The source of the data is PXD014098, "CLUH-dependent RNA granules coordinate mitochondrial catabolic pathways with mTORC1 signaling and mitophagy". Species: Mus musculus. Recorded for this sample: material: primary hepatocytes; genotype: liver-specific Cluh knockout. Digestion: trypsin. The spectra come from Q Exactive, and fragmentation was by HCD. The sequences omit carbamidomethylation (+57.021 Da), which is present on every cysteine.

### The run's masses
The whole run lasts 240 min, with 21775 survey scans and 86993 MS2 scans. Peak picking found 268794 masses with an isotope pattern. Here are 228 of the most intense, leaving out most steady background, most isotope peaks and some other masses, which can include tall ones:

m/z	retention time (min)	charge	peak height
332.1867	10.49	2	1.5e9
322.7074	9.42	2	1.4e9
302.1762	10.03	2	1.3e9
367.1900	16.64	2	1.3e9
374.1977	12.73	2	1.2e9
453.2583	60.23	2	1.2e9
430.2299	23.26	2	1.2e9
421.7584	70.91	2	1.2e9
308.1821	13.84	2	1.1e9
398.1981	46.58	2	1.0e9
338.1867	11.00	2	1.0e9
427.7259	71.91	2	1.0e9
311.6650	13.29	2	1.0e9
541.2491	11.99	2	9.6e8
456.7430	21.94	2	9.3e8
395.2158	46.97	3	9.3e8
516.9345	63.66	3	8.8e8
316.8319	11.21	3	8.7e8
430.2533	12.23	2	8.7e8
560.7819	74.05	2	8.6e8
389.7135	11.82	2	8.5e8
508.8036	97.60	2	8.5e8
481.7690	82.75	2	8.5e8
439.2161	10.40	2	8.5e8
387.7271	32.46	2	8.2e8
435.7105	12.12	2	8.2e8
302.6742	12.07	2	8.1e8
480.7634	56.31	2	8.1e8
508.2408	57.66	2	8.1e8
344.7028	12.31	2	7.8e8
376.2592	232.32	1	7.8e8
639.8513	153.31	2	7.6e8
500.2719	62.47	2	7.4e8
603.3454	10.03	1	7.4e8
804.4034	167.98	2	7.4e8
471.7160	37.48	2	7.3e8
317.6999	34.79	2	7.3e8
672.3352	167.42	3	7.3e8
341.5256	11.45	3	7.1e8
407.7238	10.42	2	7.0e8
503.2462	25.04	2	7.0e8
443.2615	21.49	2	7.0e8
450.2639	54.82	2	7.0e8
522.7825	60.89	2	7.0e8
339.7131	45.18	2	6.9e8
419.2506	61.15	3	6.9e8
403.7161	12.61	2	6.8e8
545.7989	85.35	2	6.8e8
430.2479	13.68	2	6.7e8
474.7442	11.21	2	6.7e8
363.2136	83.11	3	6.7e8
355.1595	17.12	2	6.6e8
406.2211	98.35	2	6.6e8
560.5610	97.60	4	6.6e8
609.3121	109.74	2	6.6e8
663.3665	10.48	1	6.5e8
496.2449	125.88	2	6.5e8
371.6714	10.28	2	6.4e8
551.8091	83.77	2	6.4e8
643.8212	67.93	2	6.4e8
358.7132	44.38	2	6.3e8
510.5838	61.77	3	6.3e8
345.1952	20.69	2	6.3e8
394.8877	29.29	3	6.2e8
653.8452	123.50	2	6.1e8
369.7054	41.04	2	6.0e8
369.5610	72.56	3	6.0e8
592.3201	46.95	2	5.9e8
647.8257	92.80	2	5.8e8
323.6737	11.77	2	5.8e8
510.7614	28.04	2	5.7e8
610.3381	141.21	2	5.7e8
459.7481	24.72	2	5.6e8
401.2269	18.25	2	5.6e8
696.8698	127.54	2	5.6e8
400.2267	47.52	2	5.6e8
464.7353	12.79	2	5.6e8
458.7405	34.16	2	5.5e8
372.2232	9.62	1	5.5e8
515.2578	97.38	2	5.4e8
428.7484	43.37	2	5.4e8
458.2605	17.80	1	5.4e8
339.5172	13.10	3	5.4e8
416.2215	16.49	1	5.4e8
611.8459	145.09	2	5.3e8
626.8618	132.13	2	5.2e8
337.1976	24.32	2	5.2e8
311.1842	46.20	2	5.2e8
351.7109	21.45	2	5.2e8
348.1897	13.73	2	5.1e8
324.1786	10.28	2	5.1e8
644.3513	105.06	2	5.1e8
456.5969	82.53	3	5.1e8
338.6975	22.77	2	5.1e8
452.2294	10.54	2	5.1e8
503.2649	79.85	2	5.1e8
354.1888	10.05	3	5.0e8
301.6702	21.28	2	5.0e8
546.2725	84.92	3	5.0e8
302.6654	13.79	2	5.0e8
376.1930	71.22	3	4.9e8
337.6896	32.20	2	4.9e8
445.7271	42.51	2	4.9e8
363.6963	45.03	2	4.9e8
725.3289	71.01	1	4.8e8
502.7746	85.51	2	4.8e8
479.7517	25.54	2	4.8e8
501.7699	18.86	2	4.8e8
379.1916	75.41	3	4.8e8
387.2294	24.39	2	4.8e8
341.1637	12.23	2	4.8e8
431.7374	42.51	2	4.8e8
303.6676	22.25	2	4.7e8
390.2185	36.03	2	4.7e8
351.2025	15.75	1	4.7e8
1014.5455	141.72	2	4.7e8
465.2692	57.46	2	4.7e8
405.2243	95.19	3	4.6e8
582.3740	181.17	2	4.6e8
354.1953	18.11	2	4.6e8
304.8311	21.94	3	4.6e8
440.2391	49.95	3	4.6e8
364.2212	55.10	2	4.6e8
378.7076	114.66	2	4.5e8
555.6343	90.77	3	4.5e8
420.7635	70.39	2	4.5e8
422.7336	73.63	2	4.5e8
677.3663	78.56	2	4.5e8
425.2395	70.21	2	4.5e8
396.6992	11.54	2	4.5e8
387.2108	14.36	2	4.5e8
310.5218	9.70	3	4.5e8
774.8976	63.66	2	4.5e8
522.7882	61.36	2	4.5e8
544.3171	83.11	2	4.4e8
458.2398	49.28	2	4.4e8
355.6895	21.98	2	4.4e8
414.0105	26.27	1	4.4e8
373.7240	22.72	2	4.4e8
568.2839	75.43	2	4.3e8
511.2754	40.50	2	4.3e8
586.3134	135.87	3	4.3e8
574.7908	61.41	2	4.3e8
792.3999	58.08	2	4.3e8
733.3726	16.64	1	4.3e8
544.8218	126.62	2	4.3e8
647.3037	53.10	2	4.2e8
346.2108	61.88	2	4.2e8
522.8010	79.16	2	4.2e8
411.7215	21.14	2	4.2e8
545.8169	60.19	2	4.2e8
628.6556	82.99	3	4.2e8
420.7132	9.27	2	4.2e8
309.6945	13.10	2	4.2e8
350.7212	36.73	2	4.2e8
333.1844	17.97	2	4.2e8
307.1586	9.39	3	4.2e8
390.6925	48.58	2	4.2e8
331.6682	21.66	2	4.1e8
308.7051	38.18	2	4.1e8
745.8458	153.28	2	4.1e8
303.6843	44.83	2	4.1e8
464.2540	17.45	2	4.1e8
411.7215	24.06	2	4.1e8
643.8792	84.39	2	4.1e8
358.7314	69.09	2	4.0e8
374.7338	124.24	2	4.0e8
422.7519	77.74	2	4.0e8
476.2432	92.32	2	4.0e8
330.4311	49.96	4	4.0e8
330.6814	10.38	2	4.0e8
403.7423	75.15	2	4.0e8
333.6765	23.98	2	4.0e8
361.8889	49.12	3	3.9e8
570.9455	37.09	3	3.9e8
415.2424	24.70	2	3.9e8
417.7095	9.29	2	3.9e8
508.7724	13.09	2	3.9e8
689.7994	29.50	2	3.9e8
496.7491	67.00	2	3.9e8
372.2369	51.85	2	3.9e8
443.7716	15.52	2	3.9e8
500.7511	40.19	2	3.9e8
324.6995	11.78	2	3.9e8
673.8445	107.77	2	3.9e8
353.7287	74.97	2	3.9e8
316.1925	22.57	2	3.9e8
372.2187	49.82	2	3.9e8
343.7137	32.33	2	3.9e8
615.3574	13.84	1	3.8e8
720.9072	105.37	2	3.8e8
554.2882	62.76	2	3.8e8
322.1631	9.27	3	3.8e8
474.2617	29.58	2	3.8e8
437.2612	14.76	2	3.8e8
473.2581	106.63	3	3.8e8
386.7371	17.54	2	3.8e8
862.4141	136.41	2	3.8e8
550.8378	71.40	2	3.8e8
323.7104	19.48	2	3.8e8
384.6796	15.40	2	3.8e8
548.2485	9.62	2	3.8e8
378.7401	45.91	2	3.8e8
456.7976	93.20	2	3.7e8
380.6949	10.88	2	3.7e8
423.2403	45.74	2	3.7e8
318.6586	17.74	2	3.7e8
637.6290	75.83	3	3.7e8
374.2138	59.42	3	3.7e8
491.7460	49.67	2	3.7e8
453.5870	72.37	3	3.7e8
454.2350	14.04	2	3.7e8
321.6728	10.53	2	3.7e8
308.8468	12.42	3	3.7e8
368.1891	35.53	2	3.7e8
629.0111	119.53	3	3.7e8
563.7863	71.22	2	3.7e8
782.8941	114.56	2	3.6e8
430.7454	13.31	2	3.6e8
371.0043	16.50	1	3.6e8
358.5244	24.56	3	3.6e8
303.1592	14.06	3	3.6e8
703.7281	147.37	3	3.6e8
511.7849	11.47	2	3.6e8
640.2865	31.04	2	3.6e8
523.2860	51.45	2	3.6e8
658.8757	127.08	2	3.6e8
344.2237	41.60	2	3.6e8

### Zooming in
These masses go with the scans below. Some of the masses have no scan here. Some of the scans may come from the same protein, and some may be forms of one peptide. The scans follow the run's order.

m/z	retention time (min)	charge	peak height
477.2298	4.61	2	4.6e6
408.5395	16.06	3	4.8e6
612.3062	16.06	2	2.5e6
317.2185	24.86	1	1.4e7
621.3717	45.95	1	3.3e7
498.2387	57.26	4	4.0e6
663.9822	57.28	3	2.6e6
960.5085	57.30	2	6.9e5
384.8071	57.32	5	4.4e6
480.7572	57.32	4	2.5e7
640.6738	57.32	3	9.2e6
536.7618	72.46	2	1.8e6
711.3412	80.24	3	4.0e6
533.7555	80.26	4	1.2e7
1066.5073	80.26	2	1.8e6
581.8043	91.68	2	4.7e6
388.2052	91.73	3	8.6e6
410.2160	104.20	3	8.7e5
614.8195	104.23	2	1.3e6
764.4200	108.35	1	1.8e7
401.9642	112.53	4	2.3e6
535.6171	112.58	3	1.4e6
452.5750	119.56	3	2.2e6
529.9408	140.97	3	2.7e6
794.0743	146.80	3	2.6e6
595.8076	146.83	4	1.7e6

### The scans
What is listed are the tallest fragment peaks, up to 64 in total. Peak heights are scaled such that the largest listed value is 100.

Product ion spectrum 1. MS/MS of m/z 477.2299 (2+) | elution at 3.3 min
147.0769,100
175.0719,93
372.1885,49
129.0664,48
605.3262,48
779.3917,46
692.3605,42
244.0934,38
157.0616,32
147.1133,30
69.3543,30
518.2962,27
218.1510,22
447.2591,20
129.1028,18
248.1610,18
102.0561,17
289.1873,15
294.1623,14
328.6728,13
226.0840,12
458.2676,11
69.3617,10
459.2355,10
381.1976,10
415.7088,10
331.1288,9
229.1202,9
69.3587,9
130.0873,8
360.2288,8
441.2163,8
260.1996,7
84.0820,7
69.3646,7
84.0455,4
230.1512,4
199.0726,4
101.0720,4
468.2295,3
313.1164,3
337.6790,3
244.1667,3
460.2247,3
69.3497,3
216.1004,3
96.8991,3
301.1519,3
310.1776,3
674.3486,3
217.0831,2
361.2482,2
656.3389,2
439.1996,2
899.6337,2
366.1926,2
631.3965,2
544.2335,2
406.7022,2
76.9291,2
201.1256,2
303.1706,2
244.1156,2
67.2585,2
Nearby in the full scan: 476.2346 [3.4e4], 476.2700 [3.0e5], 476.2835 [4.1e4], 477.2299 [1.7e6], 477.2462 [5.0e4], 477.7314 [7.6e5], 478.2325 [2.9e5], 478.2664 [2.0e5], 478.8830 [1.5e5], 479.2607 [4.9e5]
Explained peaks: none
Top candidate: unidentified

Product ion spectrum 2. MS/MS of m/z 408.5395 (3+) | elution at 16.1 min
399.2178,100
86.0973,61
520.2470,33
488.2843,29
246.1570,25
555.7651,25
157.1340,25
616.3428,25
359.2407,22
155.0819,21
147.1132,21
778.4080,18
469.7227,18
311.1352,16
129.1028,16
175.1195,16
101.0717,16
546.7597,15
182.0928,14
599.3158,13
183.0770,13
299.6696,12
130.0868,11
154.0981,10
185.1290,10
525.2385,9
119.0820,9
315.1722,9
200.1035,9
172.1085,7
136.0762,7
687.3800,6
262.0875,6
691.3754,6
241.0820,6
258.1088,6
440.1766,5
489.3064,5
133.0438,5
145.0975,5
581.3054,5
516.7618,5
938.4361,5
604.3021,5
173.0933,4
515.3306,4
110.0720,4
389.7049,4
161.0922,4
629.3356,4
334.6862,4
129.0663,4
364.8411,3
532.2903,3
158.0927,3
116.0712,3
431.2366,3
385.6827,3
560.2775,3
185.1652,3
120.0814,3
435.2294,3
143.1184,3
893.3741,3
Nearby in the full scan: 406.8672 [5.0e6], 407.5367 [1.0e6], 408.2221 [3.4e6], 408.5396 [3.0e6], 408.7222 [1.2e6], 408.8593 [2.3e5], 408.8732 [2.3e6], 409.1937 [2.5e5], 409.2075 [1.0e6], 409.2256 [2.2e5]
Explained peaks:
86.0973: imm L/I
129.1028: y1-H2O
130.0868: y1-NH3
133.0438: imm C(cam)
147.1132: y1
157.1340: a2
185.1290: b2
389.7049: y7²⁺
469.7227: y8²⁺
520.2470: y9²⁺
546.7597: y10-H2O²⁺
555.7651: y10²⁺
691.3754: y6
778.4080: y7
938.4361: y8
Top candidate: LATCSSDRSVK
Conf.: near certain, 99%
From: Protein SEC13 homolog (Sec13, Q9D1M0)

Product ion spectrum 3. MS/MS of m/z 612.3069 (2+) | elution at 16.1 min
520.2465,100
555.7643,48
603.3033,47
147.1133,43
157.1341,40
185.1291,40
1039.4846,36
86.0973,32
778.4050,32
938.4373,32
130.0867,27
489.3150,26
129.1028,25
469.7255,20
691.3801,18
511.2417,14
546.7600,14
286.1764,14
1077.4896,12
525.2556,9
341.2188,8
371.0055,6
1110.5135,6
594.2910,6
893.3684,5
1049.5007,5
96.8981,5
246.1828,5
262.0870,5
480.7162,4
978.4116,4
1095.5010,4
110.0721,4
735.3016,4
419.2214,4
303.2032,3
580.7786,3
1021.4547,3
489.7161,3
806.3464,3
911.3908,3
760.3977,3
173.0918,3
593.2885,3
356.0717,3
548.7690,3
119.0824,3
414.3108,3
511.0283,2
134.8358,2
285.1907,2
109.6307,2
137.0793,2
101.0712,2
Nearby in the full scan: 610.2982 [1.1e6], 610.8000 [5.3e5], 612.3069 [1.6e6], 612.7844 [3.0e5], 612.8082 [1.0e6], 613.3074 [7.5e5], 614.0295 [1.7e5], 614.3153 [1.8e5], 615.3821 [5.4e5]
The same neutral mass as scan 2, at another charge and at about the same time. The peaks in common include scan 2's b2, y1, y6, y7, y8, y8²⁺, y9²⁺ and y10²⁺.
Explained peaks:
86.0973: imm L/I
129.1028: y1-H2O
130.0867: y1-NH3
147.1133: y1
157.1341: a2
173.0918: int. AT
185.1291: b2
246.1828: y2
262.0870: int. TC
286.1764: b3
469.7255: y8²⁺
480.7162: b9-H2O²⁺
489.3150: y4
489.7161: b9²⁺
511.2417: y9-H2O²⁺
520.2465: y9²⁺
546.7600: y10-H2O²⁺
555.7643: y10²⁺
603.3033: parent-H2O²⁺
691.3801: y6
735.3016: b7
760.3977: y7-H2O
778.4050: y7
938.4373: y8
1039.4846: y9
1049.5007: a10
1077.4896: b10
1110.5135: y10
Top candidate: LATCSSDRSVK
Conf.: near certain, 99%
From: Protein SEC13 homolog (Sec13, Q9D1M0)

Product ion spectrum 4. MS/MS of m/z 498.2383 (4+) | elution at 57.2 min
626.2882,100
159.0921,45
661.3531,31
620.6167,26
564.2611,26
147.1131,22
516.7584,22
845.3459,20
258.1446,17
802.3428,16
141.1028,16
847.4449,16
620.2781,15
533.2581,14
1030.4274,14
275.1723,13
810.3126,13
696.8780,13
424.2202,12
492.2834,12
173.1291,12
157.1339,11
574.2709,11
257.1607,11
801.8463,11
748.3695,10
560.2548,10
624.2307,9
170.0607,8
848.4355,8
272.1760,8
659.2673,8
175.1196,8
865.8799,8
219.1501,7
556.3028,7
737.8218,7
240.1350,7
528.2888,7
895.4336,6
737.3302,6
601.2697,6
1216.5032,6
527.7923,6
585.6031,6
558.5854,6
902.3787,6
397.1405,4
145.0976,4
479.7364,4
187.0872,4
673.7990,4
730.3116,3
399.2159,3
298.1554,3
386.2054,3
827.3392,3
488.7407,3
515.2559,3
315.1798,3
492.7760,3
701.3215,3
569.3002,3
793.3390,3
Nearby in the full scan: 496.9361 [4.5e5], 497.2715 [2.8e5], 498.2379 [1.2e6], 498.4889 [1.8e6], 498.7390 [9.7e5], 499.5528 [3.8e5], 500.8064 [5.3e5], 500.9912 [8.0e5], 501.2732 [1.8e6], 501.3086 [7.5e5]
Explained peaks:
147.1131: y1
159.0921: imm W
257.1607: y2-H2O
258.1446: y2-NH3
272.1760: a2
275.1723: y2
315.1798: int. WK
386.2054: y3-H2O
424.2202: y6²⁺
479.7364: y7-NH3²⁺
516.7584: y8²⁺
533.2581: y4
564.2611: y13³⁺
574.2709: y9²⁺
626.2882: y14³⁺
661.3531: y5
Top candidate: LWREEEDGQWKEEQK
Conf.: near certain, 99%
From: Protein SEC13 homolog (Sec13, Q9D1M0)

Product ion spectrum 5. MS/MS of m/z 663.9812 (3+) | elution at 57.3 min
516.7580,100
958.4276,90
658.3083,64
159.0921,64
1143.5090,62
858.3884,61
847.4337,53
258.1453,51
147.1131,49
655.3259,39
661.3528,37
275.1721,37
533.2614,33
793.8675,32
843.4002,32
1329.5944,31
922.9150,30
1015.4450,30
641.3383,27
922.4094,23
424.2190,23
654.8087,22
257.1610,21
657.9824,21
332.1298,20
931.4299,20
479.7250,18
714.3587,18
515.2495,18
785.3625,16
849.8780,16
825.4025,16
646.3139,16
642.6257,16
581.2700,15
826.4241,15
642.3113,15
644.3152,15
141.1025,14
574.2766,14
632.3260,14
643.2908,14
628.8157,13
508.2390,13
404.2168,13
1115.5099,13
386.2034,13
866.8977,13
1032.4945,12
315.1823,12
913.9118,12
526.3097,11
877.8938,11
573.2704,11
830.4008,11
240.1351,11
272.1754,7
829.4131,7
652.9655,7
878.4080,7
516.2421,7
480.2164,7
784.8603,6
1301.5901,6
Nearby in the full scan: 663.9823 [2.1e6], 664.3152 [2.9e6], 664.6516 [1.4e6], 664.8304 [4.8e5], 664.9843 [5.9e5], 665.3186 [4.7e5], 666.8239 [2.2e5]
The same neutral mass as scan 4, at another charge and at about the same time. Shared peaks include scan 4's y1, y2, y4, y5, y6²⁺, y8²⁺ and y9²⁺.
Explained peaks:
147.1131: y1
159.0921: imm W
257.1610: y2-H2O
258.1453: y2-NH3
272.1754: a2
275.1721: y2
315.1823: int. WK
386.2034: y3-H2O
404.2168: y3
424.2190: y6²⁺
515.2495: y4-H2O
516.7580: y8²⁺
533.2614: y4
573.2704: int. WKEE
574.2766: y9²⁺
657.9824: parent-H2O³⁺
658.3083: parent-NH3³⁺
661.3528: y5
714.3587: b5
784.8603: b12-H2O²⁺
785.3625: b12-NH3²⁺
793.8675: b12²⁺
829.4131: y6-H2O
830.4008: y6-NH3
843.4002: b6
847.4337: y6
849.8780: b13-NH3²⁺
858.3884: b13²⁺
913.9118: b14-NH3²⁺
922.4094: b14²⁺
922.9150: b14²⁺ iso1
958.4276: b7
1015.4450: b8
1115.5099: a9
1143.5090: b9
1301.5901: a10
1329.5944: b10
Top candidate: LWREEEDGQWKEEQK
Conf.: near certain, 99%
From: Protein SEC13 homolog (Sec13, Q9D1M0)

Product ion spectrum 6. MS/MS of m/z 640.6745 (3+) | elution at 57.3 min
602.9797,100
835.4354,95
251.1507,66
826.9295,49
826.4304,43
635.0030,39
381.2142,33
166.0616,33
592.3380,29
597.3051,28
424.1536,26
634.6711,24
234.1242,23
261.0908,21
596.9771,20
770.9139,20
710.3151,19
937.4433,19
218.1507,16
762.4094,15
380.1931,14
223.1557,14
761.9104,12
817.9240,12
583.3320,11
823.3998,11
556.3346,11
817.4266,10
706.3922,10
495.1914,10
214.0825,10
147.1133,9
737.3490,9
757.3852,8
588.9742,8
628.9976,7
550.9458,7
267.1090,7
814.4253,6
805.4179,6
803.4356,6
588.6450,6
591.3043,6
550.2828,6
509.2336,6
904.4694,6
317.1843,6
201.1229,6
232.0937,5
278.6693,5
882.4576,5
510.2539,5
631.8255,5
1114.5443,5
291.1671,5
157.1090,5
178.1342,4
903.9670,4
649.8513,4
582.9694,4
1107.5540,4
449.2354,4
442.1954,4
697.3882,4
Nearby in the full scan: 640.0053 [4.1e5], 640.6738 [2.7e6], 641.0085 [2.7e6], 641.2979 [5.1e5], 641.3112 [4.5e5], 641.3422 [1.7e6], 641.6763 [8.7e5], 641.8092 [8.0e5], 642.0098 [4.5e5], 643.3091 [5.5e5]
Explained peaks:
157.1090: y1-H2O
201.1229: int. TV
223.1557: a2
251.1507: b2
267.1090: int. HE
278.6693: y4²⁺
380.1931: b3
509.2336: b4
556.3346: y4
583.3320: y10-H2O²⁺
592.3380: y10²⁺
602.9797: y15³⁺
634.6711: parent-H2O³⁺
635.0030: parent-NH3³⁺
649.8513: y11²⁺
697.3882: y12-H2O²⁺
706.3922: y12²⁺
737.3490: b6
761.9104: y13-H2O²⁺
762.4094: y13-H2O²⁺ iso1
770.9139: y13²⁺
826.4304: y14-H2O²⁺
826.9295: y14-NH3²⁺
835.4354: y14²⁺
903.9670: y15²⁺
904.4694: y15²⁺ iso1
Top candidate: IHEELDTVVGRDRQPR
Conf.: very likely, 90%
From: Cytochrome P450 1A2 (Cyp1a2, P00186)

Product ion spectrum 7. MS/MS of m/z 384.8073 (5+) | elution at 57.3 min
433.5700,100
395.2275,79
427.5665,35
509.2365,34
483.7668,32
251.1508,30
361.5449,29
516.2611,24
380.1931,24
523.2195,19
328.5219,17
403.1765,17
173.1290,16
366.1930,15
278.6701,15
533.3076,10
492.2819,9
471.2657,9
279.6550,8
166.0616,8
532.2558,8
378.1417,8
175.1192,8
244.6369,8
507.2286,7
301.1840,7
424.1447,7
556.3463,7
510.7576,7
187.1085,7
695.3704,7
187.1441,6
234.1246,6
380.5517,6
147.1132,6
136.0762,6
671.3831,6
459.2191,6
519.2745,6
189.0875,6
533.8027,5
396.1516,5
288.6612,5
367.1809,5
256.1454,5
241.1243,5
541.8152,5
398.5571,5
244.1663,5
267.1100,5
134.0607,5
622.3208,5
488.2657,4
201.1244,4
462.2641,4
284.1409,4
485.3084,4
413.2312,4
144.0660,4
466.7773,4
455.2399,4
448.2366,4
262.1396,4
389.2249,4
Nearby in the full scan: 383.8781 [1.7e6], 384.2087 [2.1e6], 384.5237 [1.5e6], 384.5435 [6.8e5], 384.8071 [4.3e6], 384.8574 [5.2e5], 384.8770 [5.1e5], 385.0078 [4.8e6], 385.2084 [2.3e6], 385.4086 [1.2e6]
Same neutral mass as scan 6, at another charge and at about the same time. Shared peaks include scan 6's b2, b3, b4 and y4²⁺.
Explained peaks:
173.1290: int. TV-CO
175.1192: y1
201.1244: int. TV
251.1508: b2
267.1100: int. HE
278.6701: y4²⁺
328.5219: y8³⁺
361.5449: y9³⁺
378.1417: int. HEE-H2O
380.1931: b3
395.2275: y10³⁺
396.1516: int. HEE
433.5700: y11³⁺
471.2657: y12³⁺
483.7668: y8-NH3²⁺
492.2819: y8²⁺
509.2365: b4
541.8152: y9²⁺
622.3208: b5
Top candidate: IHEELDTVVGRDRQPR
Conf.: near certain, 99%
From: Cytochrome P450 1A2 (Cyp1a2, P00186)

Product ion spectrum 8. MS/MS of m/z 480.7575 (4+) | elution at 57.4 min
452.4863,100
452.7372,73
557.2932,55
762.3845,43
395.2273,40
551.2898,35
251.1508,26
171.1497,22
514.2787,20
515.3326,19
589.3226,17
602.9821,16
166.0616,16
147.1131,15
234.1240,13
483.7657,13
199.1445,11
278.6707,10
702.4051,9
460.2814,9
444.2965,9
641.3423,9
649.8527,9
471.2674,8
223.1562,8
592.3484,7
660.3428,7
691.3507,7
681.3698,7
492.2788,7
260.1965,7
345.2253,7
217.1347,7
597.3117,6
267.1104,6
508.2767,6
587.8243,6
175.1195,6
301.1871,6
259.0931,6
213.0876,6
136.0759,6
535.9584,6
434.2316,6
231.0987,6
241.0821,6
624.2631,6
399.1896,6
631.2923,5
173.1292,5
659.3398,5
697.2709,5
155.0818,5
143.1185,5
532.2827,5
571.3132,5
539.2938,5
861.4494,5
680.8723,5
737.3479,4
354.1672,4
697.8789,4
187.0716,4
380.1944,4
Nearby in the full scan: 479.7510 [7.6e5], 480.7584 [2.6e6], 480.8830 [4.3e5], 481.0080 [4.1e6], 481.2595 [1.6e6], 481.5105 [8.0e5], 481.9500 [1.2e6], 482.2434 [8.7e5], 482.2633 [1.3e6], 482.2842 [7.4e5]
Same neutral mass as scan 6, in a different charge state and at about the same time. Recurring here: scan 6's b2, b3, b6, y4²⁺, y11²⁺ and y15³⁺.
Explained peaks:
175.1195: y1
223.1562: a2
251.1508: b2
278.6707: y4²⁺
380.1944: b3
395.2273: y10³⁺
434.2316: y7-NH3²⁺
452.4863: y15⁴⁺
452.7372: y15⁴⁺ iso1
471.2674: y12³⁺
483.7657: y8-NH3²⁺
492.2788: y8²⁺
514.2787: y13³⁺
557.2932: y14³⁺
602.9821: y15³⁺
641.3423: y11-NH3²⁺
649.8527: y11²⁺
697.8789: y12-NH3²⁺
737.3479: b6
Top candidate: IHEELDTVVGRDRQPR
Conf.: near certain, 99%
From: Cytochrome P450 1A2 (Cyp1a2, P00186)

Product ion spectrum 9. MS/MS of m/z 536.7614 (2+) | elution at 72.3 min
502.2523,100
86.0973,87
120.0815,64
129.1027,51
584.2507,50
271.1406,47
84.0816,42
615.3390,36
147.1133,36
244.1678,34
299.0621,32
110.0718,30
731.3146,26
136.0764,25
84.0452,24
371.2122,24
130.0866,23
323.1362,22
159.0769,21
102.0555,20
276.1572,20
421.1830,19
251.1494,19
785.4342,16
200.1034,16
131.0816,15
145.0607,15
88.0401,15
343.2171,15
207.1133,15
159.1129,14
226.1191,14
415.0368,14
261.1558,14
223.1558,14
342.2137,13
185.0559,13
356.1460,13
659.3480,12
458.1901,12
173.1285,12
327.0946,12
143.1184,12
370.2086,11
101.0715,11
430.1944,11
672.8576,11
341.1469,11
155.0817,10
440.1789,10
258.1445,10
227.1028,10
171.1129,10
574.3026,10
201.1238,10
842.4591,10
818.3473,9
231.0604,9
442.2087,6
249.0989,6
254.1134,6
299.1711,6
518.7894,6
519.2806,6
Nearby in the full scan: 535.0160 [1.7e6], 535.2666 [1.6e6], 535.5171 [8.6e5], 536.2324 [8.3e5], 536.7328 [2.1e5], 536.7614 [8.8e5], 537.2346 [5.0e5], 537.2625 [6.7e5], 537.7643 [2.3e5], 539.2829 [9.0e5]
Explained peaks:
84.0452: imm E-H2O
84.0816: imm K-NH3
86.0973: imm L/I
88.0401: a1
102.0555: imm E
129.1027: y1-H2O
130.0866: y1-NH3
147.1133: y1
231.0604: b2
258.1445: y2-H2O
276.1572: y2
299.1711: y5-H2O²⁺
327.0946: b4-H2O
356.1460: int. PEE
430.1944: a5
440.1789: b5-H2O
458.1901: b5
502.2523: y4
615.3390: y5
785.4342: y7
842.4591: y8
Top candidate: DN[Deamidated]GGLIPEEK
Conf.: near certain, 99%
From: Cytochrome P450 1A2 (Cyp1a2, P00186)

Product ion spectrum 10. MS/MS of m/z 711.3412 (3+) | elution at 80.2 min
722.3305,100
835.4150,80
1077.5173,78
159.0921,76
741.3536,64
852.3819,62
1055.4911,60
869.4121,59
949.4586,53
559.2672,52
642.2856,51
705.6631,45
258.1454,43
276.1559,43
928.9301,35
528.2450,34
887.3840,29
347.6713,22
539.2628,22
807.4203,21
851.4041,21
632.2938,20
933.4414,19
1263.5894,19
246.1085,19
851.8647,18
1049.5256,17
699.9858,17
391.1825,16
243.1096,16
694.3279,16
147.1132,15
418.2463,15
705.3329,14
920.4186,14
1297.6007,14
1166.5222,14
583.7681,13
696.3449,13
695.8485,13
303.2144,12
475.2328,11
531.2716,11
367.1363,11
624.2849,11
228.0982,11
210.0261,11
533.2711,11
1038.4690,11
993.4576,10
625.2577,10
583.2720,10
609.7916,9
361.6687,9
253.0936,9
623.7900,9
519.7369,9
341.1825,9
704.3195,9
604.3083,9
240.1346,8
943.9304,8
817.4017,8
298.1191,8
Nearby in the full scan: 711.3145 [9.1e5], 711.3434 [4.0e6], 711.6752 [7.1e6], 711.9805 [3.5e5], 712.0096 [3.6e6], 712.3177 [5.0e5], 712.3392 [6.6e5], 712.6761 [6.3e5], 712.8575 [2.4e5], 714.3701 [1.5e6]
Explained peaks:
147.1132: y1
159.0921: imm W
243.1096: int. NQ
253.0936: int. HD
258.1454: y2-H2O
276.1559: y2
361.6687: b5²⁺
367.1363: int. NHD
391.1825: y3
475.2328: b7²⁺
519.7369: y8-NH3²⁺
528.2450: y4
531.2716: a4
539.2628: b8²⁺
559.2672: b4
583.2720: y9-H2O²⁺
583.7681: y9-NH3²⁺
623.7900: b9-NH3²⁺
625.2577: y5-NH3
642.2856: y5
704.3195: b5-H2O
705.3329: parent-H2O³⁺
705.6631: parent-NH3³⁺
722.3305: b5
741.3536: y6
807.4203: a6
817.4017: b6-H2O
835.4150: b6
851.4041: y7-H2O
852.3819: y7-NH3
869.4121: y7
920.4186: b14-NH3²⁺
928.9301: b14²⁺
949.4586: b7
993.4576: b15²⁺
1038.4690: y8-NH3
1049.5256: a8
1055.4911: y8
1077.5173: b8
1166.5222: y9-NH3
1263.5894: b9
1297.6007: y10
Top candidate: ERCIYINQWQVNHDEK
Conf.: near certain, 99%
From: Cytochrome P450 1A2 (Cyp1a2, P00186)

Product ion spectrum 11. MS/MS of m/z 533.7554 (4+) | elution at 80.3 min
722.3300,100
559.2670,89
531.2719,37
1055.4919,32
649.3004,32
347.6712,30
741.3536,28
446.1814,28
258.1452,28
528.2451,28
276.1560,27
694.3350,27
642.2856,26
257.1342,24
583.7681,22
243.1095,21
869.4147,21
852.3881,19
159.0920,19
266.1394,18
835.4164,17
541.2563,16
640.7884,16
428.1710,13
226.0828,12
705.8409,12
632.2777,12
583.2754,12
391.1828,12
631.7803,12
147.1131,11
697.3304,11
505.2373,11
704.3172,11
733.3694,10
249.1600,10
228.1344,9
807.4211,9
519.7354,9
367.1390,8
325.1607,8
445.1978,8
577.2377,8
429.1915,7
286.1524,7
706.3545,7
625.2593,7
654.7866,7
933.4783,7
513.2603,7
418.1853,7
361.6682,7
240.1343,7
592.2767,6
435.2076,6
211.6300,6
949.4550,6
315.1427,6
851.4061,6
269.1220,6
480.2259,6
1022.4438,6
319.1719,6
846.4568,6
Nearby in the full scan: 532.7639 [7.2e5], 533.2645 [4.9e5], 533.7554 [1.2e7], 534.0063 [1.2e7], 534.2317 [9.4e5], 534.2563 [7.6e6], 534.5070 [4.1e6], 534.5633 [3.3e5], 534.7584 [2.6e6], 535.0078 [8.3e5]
Same neutral mass as scan 10, in a different charge state and at about the same time. Shared peaks include scan 10's y1, y2, y3, y4, y5, y6, y7 and y8.
Explained peaks:
147.1131: y1
159.0920: imm W
228.1344: int. IN
243.1095: int. NQ
258.1452: y2-H2O
269.1220: b2-NH3
276.1560: y2
286.1524: b2
361.6682: b5²⁺
367.1390: int. NHD
391.1828: y3
418.1853: a3
428.1710: b3-H2O
429.1915: int. NQW
435.2076: y7²⁺
446.1814: b3
519.7354: y8-NH3²⁺
528.2451: y4
531.2719: a4
541.2563: b4-H2O
559.2670: b4
583.2754: y9-H2O²⁺
583.7681: y9-NH3²⁺
592.2767: y9²⁺
625.2593: y5-NH3
640.7884: y10-NH3²⁺
642.2856: y5
649.3004: y10²⁺
694.3350: a5
697.3304: y11-NH3²⁺
704.3172: b5-H2O
705.8409: y11²⁺
722.3300: b5
741.3536: y6
807.4211: a6
835.4164: b6
851.4061: y7-H2O
852.3881: y7-NH3
869.4147: y7
949.4550: b7
1055.4919: y8
Top candidate: ERCIYINQWQVNHDEK
Conf.: near certain, 99%
From: Cytochrome P450 1A2 (Cyp1a2, P00186)

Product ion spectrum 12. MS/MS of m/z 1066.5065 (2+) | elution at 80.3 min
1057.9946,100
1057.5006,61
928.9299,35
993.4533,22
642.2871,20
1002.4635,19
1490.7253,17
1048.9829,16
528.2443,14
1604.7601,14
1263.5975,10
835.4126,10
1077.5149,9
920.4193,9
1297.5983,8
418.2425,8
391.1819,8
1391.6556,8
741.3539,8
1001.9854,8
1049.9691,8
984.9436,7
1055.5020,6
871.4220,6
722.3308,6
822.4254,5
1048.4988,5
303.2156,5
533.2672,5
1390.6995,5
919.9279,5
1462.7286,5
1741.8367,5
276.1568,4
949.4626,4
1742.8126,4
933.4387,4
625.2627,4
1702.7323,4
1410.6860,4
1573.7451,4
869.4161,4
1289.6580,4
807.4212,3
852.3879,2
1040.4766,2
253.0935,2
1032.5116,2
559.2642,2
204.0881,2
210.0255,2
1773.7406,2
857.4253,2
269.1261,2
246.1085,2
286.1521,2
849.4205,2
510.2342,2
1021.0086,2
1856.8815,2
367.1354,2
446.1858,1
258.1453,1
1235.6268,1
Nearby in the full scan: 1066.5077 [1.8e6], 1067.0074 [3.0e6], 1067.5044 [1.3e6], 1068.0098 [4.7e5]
Same neutral mass as scan 10, at another charge and at about the same time. The peaks in common include scan 10's y2, y3, y4, y5, y6, y7, y8 and y10.
Explained peaks:
253.0935: int. HD
258.1453: y2-H2O
269.1261: b2-NH3
276.1568: y2
286.1521: b2
367.1354: int. NHD
391.1819: y3
446.1858: b3
510.2342: y4-H2O
528.2443: y4
559.2642: b4
625.2627: y5-NH3
642.2871: y5
722.3308: b5
741.3539: y6
807.4212: a6
835.4126: b6
852.3879: y7-NH3
869.4161: y7
871.4220: b13²⁺
919.9279: b14-H2O²⁺
920.4193: b14-NH3²⁺
928.9299: b14²⁺
949.4626: b7
984.9436: b15-NH3²⁺
993.4533: b15²⁺
1001.9854: y15²⁺
1055.5020: y8
1057.5006: parent-H2O²⁺
1057.9946: parent-NH3²⁺
1077.5149: b8
1263.5975: b9
1297.5983: y10
1391.6556: b10
1410.6860: y11
1462.7286: a11
1490.7253: b11
1573.7451: y12
1604.7601: b12
1741.8367: b13
1856.8815: b14
Top candidate: ERCIYINQWQVNHDEK
Conf.: near certain, 99%
From: Cytochrome P450 1A2 (Cyp1a2, P00186)

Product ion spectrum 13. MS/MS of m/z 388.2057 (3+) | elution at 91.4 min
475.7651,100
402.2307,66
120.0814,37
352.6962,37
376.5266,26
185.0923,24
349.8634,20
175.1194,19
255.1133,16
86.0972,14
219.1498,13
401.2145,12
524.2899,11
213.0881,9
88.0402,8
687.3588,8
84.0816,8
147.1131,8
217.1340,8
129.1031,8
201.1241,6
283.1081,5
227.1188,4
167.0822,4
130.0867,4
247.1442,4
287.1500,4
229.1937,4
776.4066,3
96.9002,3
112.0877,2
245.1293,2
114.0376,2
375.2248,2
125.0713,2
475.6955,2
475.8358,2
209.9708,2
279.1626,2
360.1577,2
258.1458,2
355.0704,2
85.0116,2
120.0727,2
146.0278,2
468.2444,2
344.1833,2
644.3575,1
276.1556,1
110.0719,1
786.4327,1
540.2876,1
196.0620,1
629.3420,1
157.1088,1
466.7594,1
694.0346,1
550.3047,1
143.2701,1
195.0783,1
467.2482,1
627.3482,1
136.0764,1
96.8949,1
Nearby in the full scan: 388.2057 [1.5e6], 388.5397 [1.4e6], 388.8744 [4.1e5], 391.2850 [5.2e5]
Explained peaks:
88.0402: a1
112.0877: imm R-NH3
120.0814: imm F
157.1088: y1-H2O
175.1194: y1
185.0923: a2
195.0783: b2-H2O
213.0881: b2
217.1340: int. PF-CO
219.1498: int. FV-CO
245.1293: int. PF
247.1442: int. FV
279.1626: y4²⁺
344.1833: y5-NH3²⁺
349.8634: y8³⁺
352.6962: y5²⁺
360.1577: b3
401.2145: y3
402.2307: y6²⁺
466.7594: y7-H2O²⁺
467.2482: y7-NH3²⁺
475.7651: y7²⁺
524.2899: y8²⁺
540.2876: y4-NH3
687.3588: y5-NH3
786.4327: y6-NH3
Top candidate: DPFVFRPER
Conf.: near certain, 99%
From: Cytochrome P450 1A2 (Cyp1a2, P00186)

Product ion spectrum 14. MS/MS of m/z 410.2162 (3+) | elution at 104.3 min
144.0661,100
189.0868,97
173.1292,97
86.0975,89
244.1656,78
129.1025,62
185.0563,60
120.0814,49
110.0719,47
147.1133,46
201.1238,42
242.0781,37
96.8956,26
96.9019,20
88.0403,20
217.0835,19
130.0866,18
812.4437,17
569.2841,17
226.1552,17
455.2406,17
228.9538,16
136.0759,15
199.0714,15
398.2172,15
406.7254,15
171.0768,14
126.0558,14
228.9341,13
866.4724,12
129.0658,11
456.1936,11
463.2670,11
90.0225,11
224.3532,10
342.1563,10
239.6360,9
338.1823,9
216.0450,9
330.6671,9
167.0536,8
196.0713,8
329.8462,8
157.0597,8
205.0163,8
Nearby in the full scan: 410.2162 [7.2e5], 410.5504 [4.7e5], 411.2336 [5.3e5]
Explained peaks:
86.0975: imm L/I
88.0403: a1
110.0719: imm H
120.0814: imm F
129.1025: y1-H2O
130.0866: y1-NH3
147.1133: y1
173.1292: int. SL-CO
189.0868: a2
199.0714: b2-H2O
201.1238: int. SL
217.0835: b2
226.1552: y2-H2O
244.1656: y2
342.1563: int. GFH
398.2172: int. FHI
406.7254: y7²⁺
455.2406: int. GFHI
463.2670: y8²⁺
812.4437: y7
Top candidate: DTSLNGFHIPK
Conf.: near certain, 99%
From: Cytochrome P450 1A2 (Cyp1a2, P00186)

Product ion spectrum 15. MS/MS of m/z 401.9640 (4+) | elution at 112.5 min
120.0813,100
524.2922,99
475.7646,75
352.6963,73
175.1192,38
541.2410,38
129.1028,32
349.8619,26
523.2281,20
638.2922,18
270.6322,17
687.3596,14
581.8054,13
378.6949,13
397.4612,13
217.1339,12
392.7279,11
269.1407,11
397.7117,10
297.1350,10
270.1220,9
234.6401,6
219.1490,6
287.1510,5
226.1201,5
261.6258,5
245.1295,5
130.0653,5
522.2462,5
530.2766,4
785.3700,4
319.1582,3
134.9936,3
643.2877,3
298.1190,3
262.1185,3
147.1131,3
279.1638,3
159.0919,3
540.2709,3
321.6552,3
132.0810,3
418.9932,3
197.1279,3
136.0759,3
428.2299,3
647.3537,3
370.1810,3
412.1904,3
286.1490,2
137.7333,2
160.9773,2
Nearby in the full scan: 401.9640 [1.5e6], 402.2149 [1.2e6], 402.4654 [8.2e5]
Compared with scan 13, this peptide measures about 442.23 Da heavier. Shared peaks include scan 13's y1, y4²⁺, y5²⁺, y7²⁺, y8²⁺ and y8³⁺.
Explained peaks:
120.0813: imm F
159.0919: imm W
175.1192: y1
217.1339: int. PF-CO
245.1295: int. PF
270.6322: b4-H2O²⁺
279.1638: y4²⁺
286.1490: y2-H2O
287.1510: a2
297.1350: b2-H2O
298.1190: b2-NH3
319.1582: b5-H2O²⁺
349.8619: y8³⁺
352.6963: y5²⁺
397.4612: parent-H2O⁴⁺
397.7117: parent-NH3⁴⁺
475.7646: y7²⁺
524.2922: y8²⁺
530.2766: int. FRPE
541.2410: b4-NH3
581.8054: y9²⁺
638.2922: b5-NH3
687.3596: y5-NH3
785.3700: b6-NH3
Top candidate: QWKDPFVFRPER
Conf.: near certain, 99%
From: Cytochrome P450 1A2 (Cyp1a2, P00186)

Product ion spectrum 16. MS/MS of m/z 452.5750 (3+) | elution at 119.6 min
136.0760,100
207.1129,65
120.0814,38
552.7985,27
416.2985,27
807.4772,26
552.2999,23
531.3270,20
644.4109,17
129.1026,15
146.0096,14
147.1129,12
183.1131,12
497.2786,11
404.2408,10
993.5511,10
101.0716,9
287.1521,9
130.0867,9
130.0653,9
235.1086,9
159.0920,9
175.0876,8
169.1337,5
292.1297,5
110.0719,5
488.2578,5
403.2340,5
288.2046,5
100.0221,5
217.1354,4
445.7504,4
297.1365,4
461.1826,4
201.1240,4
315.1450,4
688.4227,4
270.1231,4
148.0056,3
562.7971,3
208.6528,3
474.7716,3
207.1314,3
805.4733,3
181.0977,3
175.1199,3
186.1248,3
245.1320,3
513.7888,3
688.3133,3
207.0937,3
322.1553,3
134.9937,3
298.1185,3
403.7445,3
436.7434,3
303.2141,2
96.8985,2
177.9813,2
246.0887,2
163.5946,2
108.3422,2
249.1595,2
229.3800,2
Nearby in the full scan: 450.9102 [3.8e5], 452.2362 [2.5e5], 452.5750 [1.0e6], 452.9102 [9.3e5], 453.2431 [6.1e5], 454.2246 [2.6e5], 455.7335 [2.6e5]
Explained peaks:
101.0716: imm Q
129.1026: y1-H2O
130.0867: y1-NH3
136.0760: imm Y
147.1129: y1
159.0920: imm W
207.1129: a2
208.6528: y3²⁺
235.1086: b2
287.1521: int. QW-CO
292.1297: int. YQ
303.2141: y2
315.1450: int. QW
404.2408: y6²⁺
416.2985: y3
497.2786: y7²⁺
531.3270: y4
552.2999: y8-H2O²⁺
552.7985: y8-NH3²⁺
644.4109: y5
807.4772: y6
993.5511: y7
Top candidate: AYQWYLDLRK
Conf.: near certain, 99%
From: Asparaginyl-tRNA synthetase (Nars2, Q8BGV0)

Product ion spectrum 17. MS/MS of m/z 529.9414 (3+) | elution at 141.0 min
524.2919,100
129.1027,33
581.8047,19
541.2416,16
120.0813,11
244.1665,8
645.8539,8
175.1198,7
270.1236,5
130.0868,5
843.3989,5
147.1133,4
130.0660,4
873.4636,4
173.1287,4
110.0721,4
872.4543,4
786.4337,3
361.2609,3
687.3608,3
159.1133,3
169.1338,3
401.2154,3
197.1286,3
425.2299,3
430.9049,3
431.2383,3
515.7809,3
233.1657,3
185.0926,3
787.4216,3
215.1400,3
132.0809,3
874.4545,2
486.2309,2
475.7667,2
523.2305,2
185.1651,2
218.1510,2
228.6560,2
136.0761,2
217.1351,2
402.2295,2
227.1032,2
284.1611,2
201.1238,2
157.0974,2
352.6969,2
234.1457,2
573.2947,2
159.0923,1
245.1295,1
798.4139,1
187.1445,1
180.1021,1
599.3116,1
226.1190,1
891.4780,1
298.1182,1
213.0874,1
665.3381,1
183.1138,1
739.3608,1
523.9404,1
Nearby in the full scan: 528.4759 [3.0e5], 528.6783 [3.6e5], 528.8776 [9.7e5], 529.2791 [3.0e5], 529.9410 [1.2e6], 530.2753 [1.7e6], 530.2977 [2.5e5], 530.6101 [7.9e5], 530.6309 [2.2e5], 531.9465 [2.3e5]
Compared with scan 15, the neutral mass is about 17.02 Da lighter. Recurring here: that scan's y1, y5²⁺, y7²⁺, y8²⁺ and y9²⁺.
Explained peaks:
120.0813: imm F
159.0923: imm W
175.1198: y1
185.0926: int. DP-CO
213.0874: int. DP
217.1351: int. PF-CO
227.1032: int. PE
245.1295: int. PF
270.1236: a2
298.1182: b2
352.6969: y5²⁺
401.2154: y3
402.2295: y6²⁺
430.9049: y10³⁺
431.2383: y10³⁺ iso1
475.7667: y7²⁺
515.7809: y8-NH3²⁺
523.2305: b4-H2O
523.9404: parent-H2O³⁺
524.2919: y8²⁺
541.2416: b4
573.2947: y9-NH3²⁺
581.8047: y9²⁺
645.8539: y10²⁺
687.3608: y5-NH3
786.4337: y6-NH3
Top candidate: [Gln->pyro-Glu]-QWKDPFVFRPER
Conf.: near certain, 99%
From: Cytochrome P450 1A2 (Cyp1a2, P00186)

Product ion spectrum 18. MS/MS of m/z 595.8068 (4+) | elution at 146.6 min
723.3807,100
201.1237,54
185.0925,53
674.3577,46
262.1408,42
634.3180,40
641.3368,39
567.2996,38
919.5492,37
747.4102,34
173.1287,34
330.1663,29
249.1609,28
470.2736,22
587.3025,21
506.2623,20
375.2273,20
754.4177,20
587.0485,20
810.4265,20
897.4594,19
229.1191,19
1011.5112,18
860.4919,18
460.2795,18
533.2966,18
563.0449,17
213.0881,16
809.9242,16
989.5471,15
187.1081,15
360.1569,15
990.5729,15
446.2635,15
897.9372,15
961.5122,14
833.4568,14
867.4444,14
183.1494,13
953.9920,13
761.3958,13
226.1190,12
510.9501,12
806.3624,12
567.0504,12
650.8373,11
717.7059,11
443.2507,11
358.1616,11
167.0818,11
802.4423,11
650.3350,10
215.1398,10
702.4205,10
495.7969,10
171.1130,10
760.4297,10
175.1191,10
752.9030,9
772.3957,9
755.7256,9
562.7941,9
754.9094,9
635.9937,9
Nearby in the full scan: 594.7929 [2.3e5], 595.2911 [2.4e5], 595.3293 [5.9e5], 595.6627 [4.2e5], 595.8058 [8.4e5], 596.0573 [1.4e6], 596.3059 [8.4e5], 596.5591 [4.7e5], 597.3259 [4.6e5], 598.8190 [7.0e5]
Relative to scan 13, this peptide measures about 1217.60 Da heavier. Shared peaks include that scan's b2 and b3. Moved by the same mass, divided by the ion's charge: that scan's y5²⁺ to 961.5122 (y16²⁺ here), y8³⁺ to 755.7256 (y19³⁺ here).
Explained peaks:
185.0925: a2
213.0881: b2
262.1408: y2
360.1569: b3
375.2273: y3
446.2635: y4
533.2966: y5
567.0504: y19⁴⁺
641.3368: y16³⁺
674.3577: y17³⁺
723.3807: y18³⁺
755.7256: y19³⁺
761.3958: y13²⁺
809.9242: y14²⁺
810.4265: b13²⁺
867.4444: b14²⁺
961.5122: y16²⁺
Top candidate: DPFVFRPERFLTNNNSAIDK
Conf.: near certain, 99%
From: Cytochrome P450 1A2 (Cyp1a2, P00186)

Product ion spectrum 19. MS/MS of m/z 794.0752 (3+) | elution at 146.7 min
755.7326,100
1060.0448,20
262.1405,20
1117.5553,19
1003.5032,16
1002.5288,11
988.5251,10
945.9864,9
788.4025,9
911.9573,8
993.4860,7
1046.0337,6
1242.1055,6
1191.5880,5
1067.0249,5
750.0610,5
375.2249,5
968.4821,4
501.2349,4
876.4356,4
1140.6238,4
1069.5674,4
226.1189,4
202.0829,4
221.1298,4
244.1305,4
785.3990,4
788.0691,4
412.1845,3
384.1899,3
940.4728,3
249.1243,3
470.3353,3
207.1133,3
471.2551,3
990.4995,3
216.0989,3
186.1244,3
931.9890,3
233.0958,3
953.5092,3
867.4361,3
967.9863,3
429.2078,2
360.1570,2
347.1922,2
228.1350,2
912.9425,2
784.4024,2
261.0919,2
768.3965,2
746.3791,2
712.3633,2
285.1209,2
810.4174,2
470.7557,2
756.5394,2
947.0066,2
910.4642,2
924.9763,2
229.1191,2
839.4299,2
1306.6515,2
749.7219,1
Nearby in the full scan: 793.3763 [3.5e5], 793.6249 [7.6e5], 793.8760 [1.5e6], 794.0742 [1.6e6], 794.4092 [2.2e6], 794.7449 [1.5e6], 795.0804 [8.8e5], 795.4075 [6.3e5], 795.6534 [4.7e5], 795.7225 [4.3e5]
Same neutral mass as scan 18, at another charge and at about the same time. The peaks in common include scan 18's b3, b13²⁺, b14²⁺, y2, y3 and y19³⁺.
Explained peaks:
244.1305: y2-H2O
262.1405: y2
360.1570: b3
375.2249: y3
429.2078: y8-H2O²⁺
755.7326: y19³⁺
788.0691: parent-H2O³⁺
788.4025: parent-NH3³⁺
810.4174: b13²⁺
867.4361: b14²⁺
967.9863: b16²⁺
968.4821: b16²⁺ iso1
1002.5288: y17-NH3²⁺
1003.5032: b17²⁺
1060.0448: b18²⁺
1117.5553: b19²⁺
Top candidate: DPFVFRPERFLTNNNSAIDK
Conf.: very likely, 90%
From: Cytochrome P450 1A2 (Cyp1a2, P00186)

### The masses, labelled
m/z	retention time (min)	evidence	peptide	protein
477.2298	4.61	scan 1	not assigned	-
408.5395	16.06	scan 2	LATCSSDRSVK	Sec13
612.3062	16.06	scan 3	LATCSSDRSVK	Sec13
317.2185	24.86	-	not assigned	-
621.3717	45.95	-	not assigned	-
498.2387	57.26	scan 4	LWREEEDGQWKEEQK	Sec13
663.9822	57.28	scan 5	LWREEEDGQWKEEQK	Sec13
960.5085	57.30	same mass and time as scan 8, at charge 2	IHEELDTVVGRDRQPR	Cyp1a2
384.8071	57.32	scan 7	IHEELDTVVGRDRQPR	Cyp1a2
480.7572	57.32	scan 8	IHEELDTVVGRDRQPR	Cyp1a2
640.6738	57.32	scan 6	IHEELDTVVGRDRQPR	Cyp1a2
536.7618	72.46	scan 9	DN[Deamidated]GGLIPEEK	Cyp1a2
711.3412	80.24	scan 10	ERCIYINQWQVNHDEK	Cyp1a2
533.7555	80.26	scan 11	ERCIYINQWQVNHDEK	Cyp1a2
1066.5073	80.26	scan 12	ERCIYINQWQVNHDEK	Cyp1a2
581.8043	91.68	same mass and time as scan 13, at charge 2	DPFVFRPER	Cyp1a2
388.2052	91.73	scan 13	DPFVFRPER	Cyp1a2
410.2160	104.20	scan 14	DTSLNGFHIPK	Cyp1a2
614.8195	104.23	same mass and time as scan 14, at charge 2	DTSLNGFHIPK	Cyp1a2
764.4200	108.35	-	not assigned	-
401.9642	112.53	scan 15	QWKDPFVFRPER	Cyp1a2
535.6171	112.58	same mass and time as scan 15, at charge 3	QWKDPFVFRPER	Cyp1a2
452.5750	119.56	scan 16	AYQWYLDLRK	Nars2
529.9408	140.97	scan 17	[Gln->pyro-Glu]-QWKDPFVFRPER	Cyp1a2
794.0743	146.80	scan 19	DPFVFRPERFLTNNNSAIDK	Cyp1a2
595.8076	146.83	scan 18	DPFVFRPERFLTNNNSAIDK	Cyp1a2

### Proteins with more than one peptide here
- Scans 2, 3, 4 and 5: 2 peptides of Protein SEC13 homolog (Sec13, Q9D1M0). These scans cover residues 28-38 and 193-207 of its 322 residues.
- Scans 6, 7, 8, 9, 10, 11, 12, 13, 14, 15, 17, 18 and 19: 7 peptides of Cytochrome P450 1A2 (Cyp1a2, P00186). These scans cover residues 295-304, 341-356 and 391-440 of its 513 residues.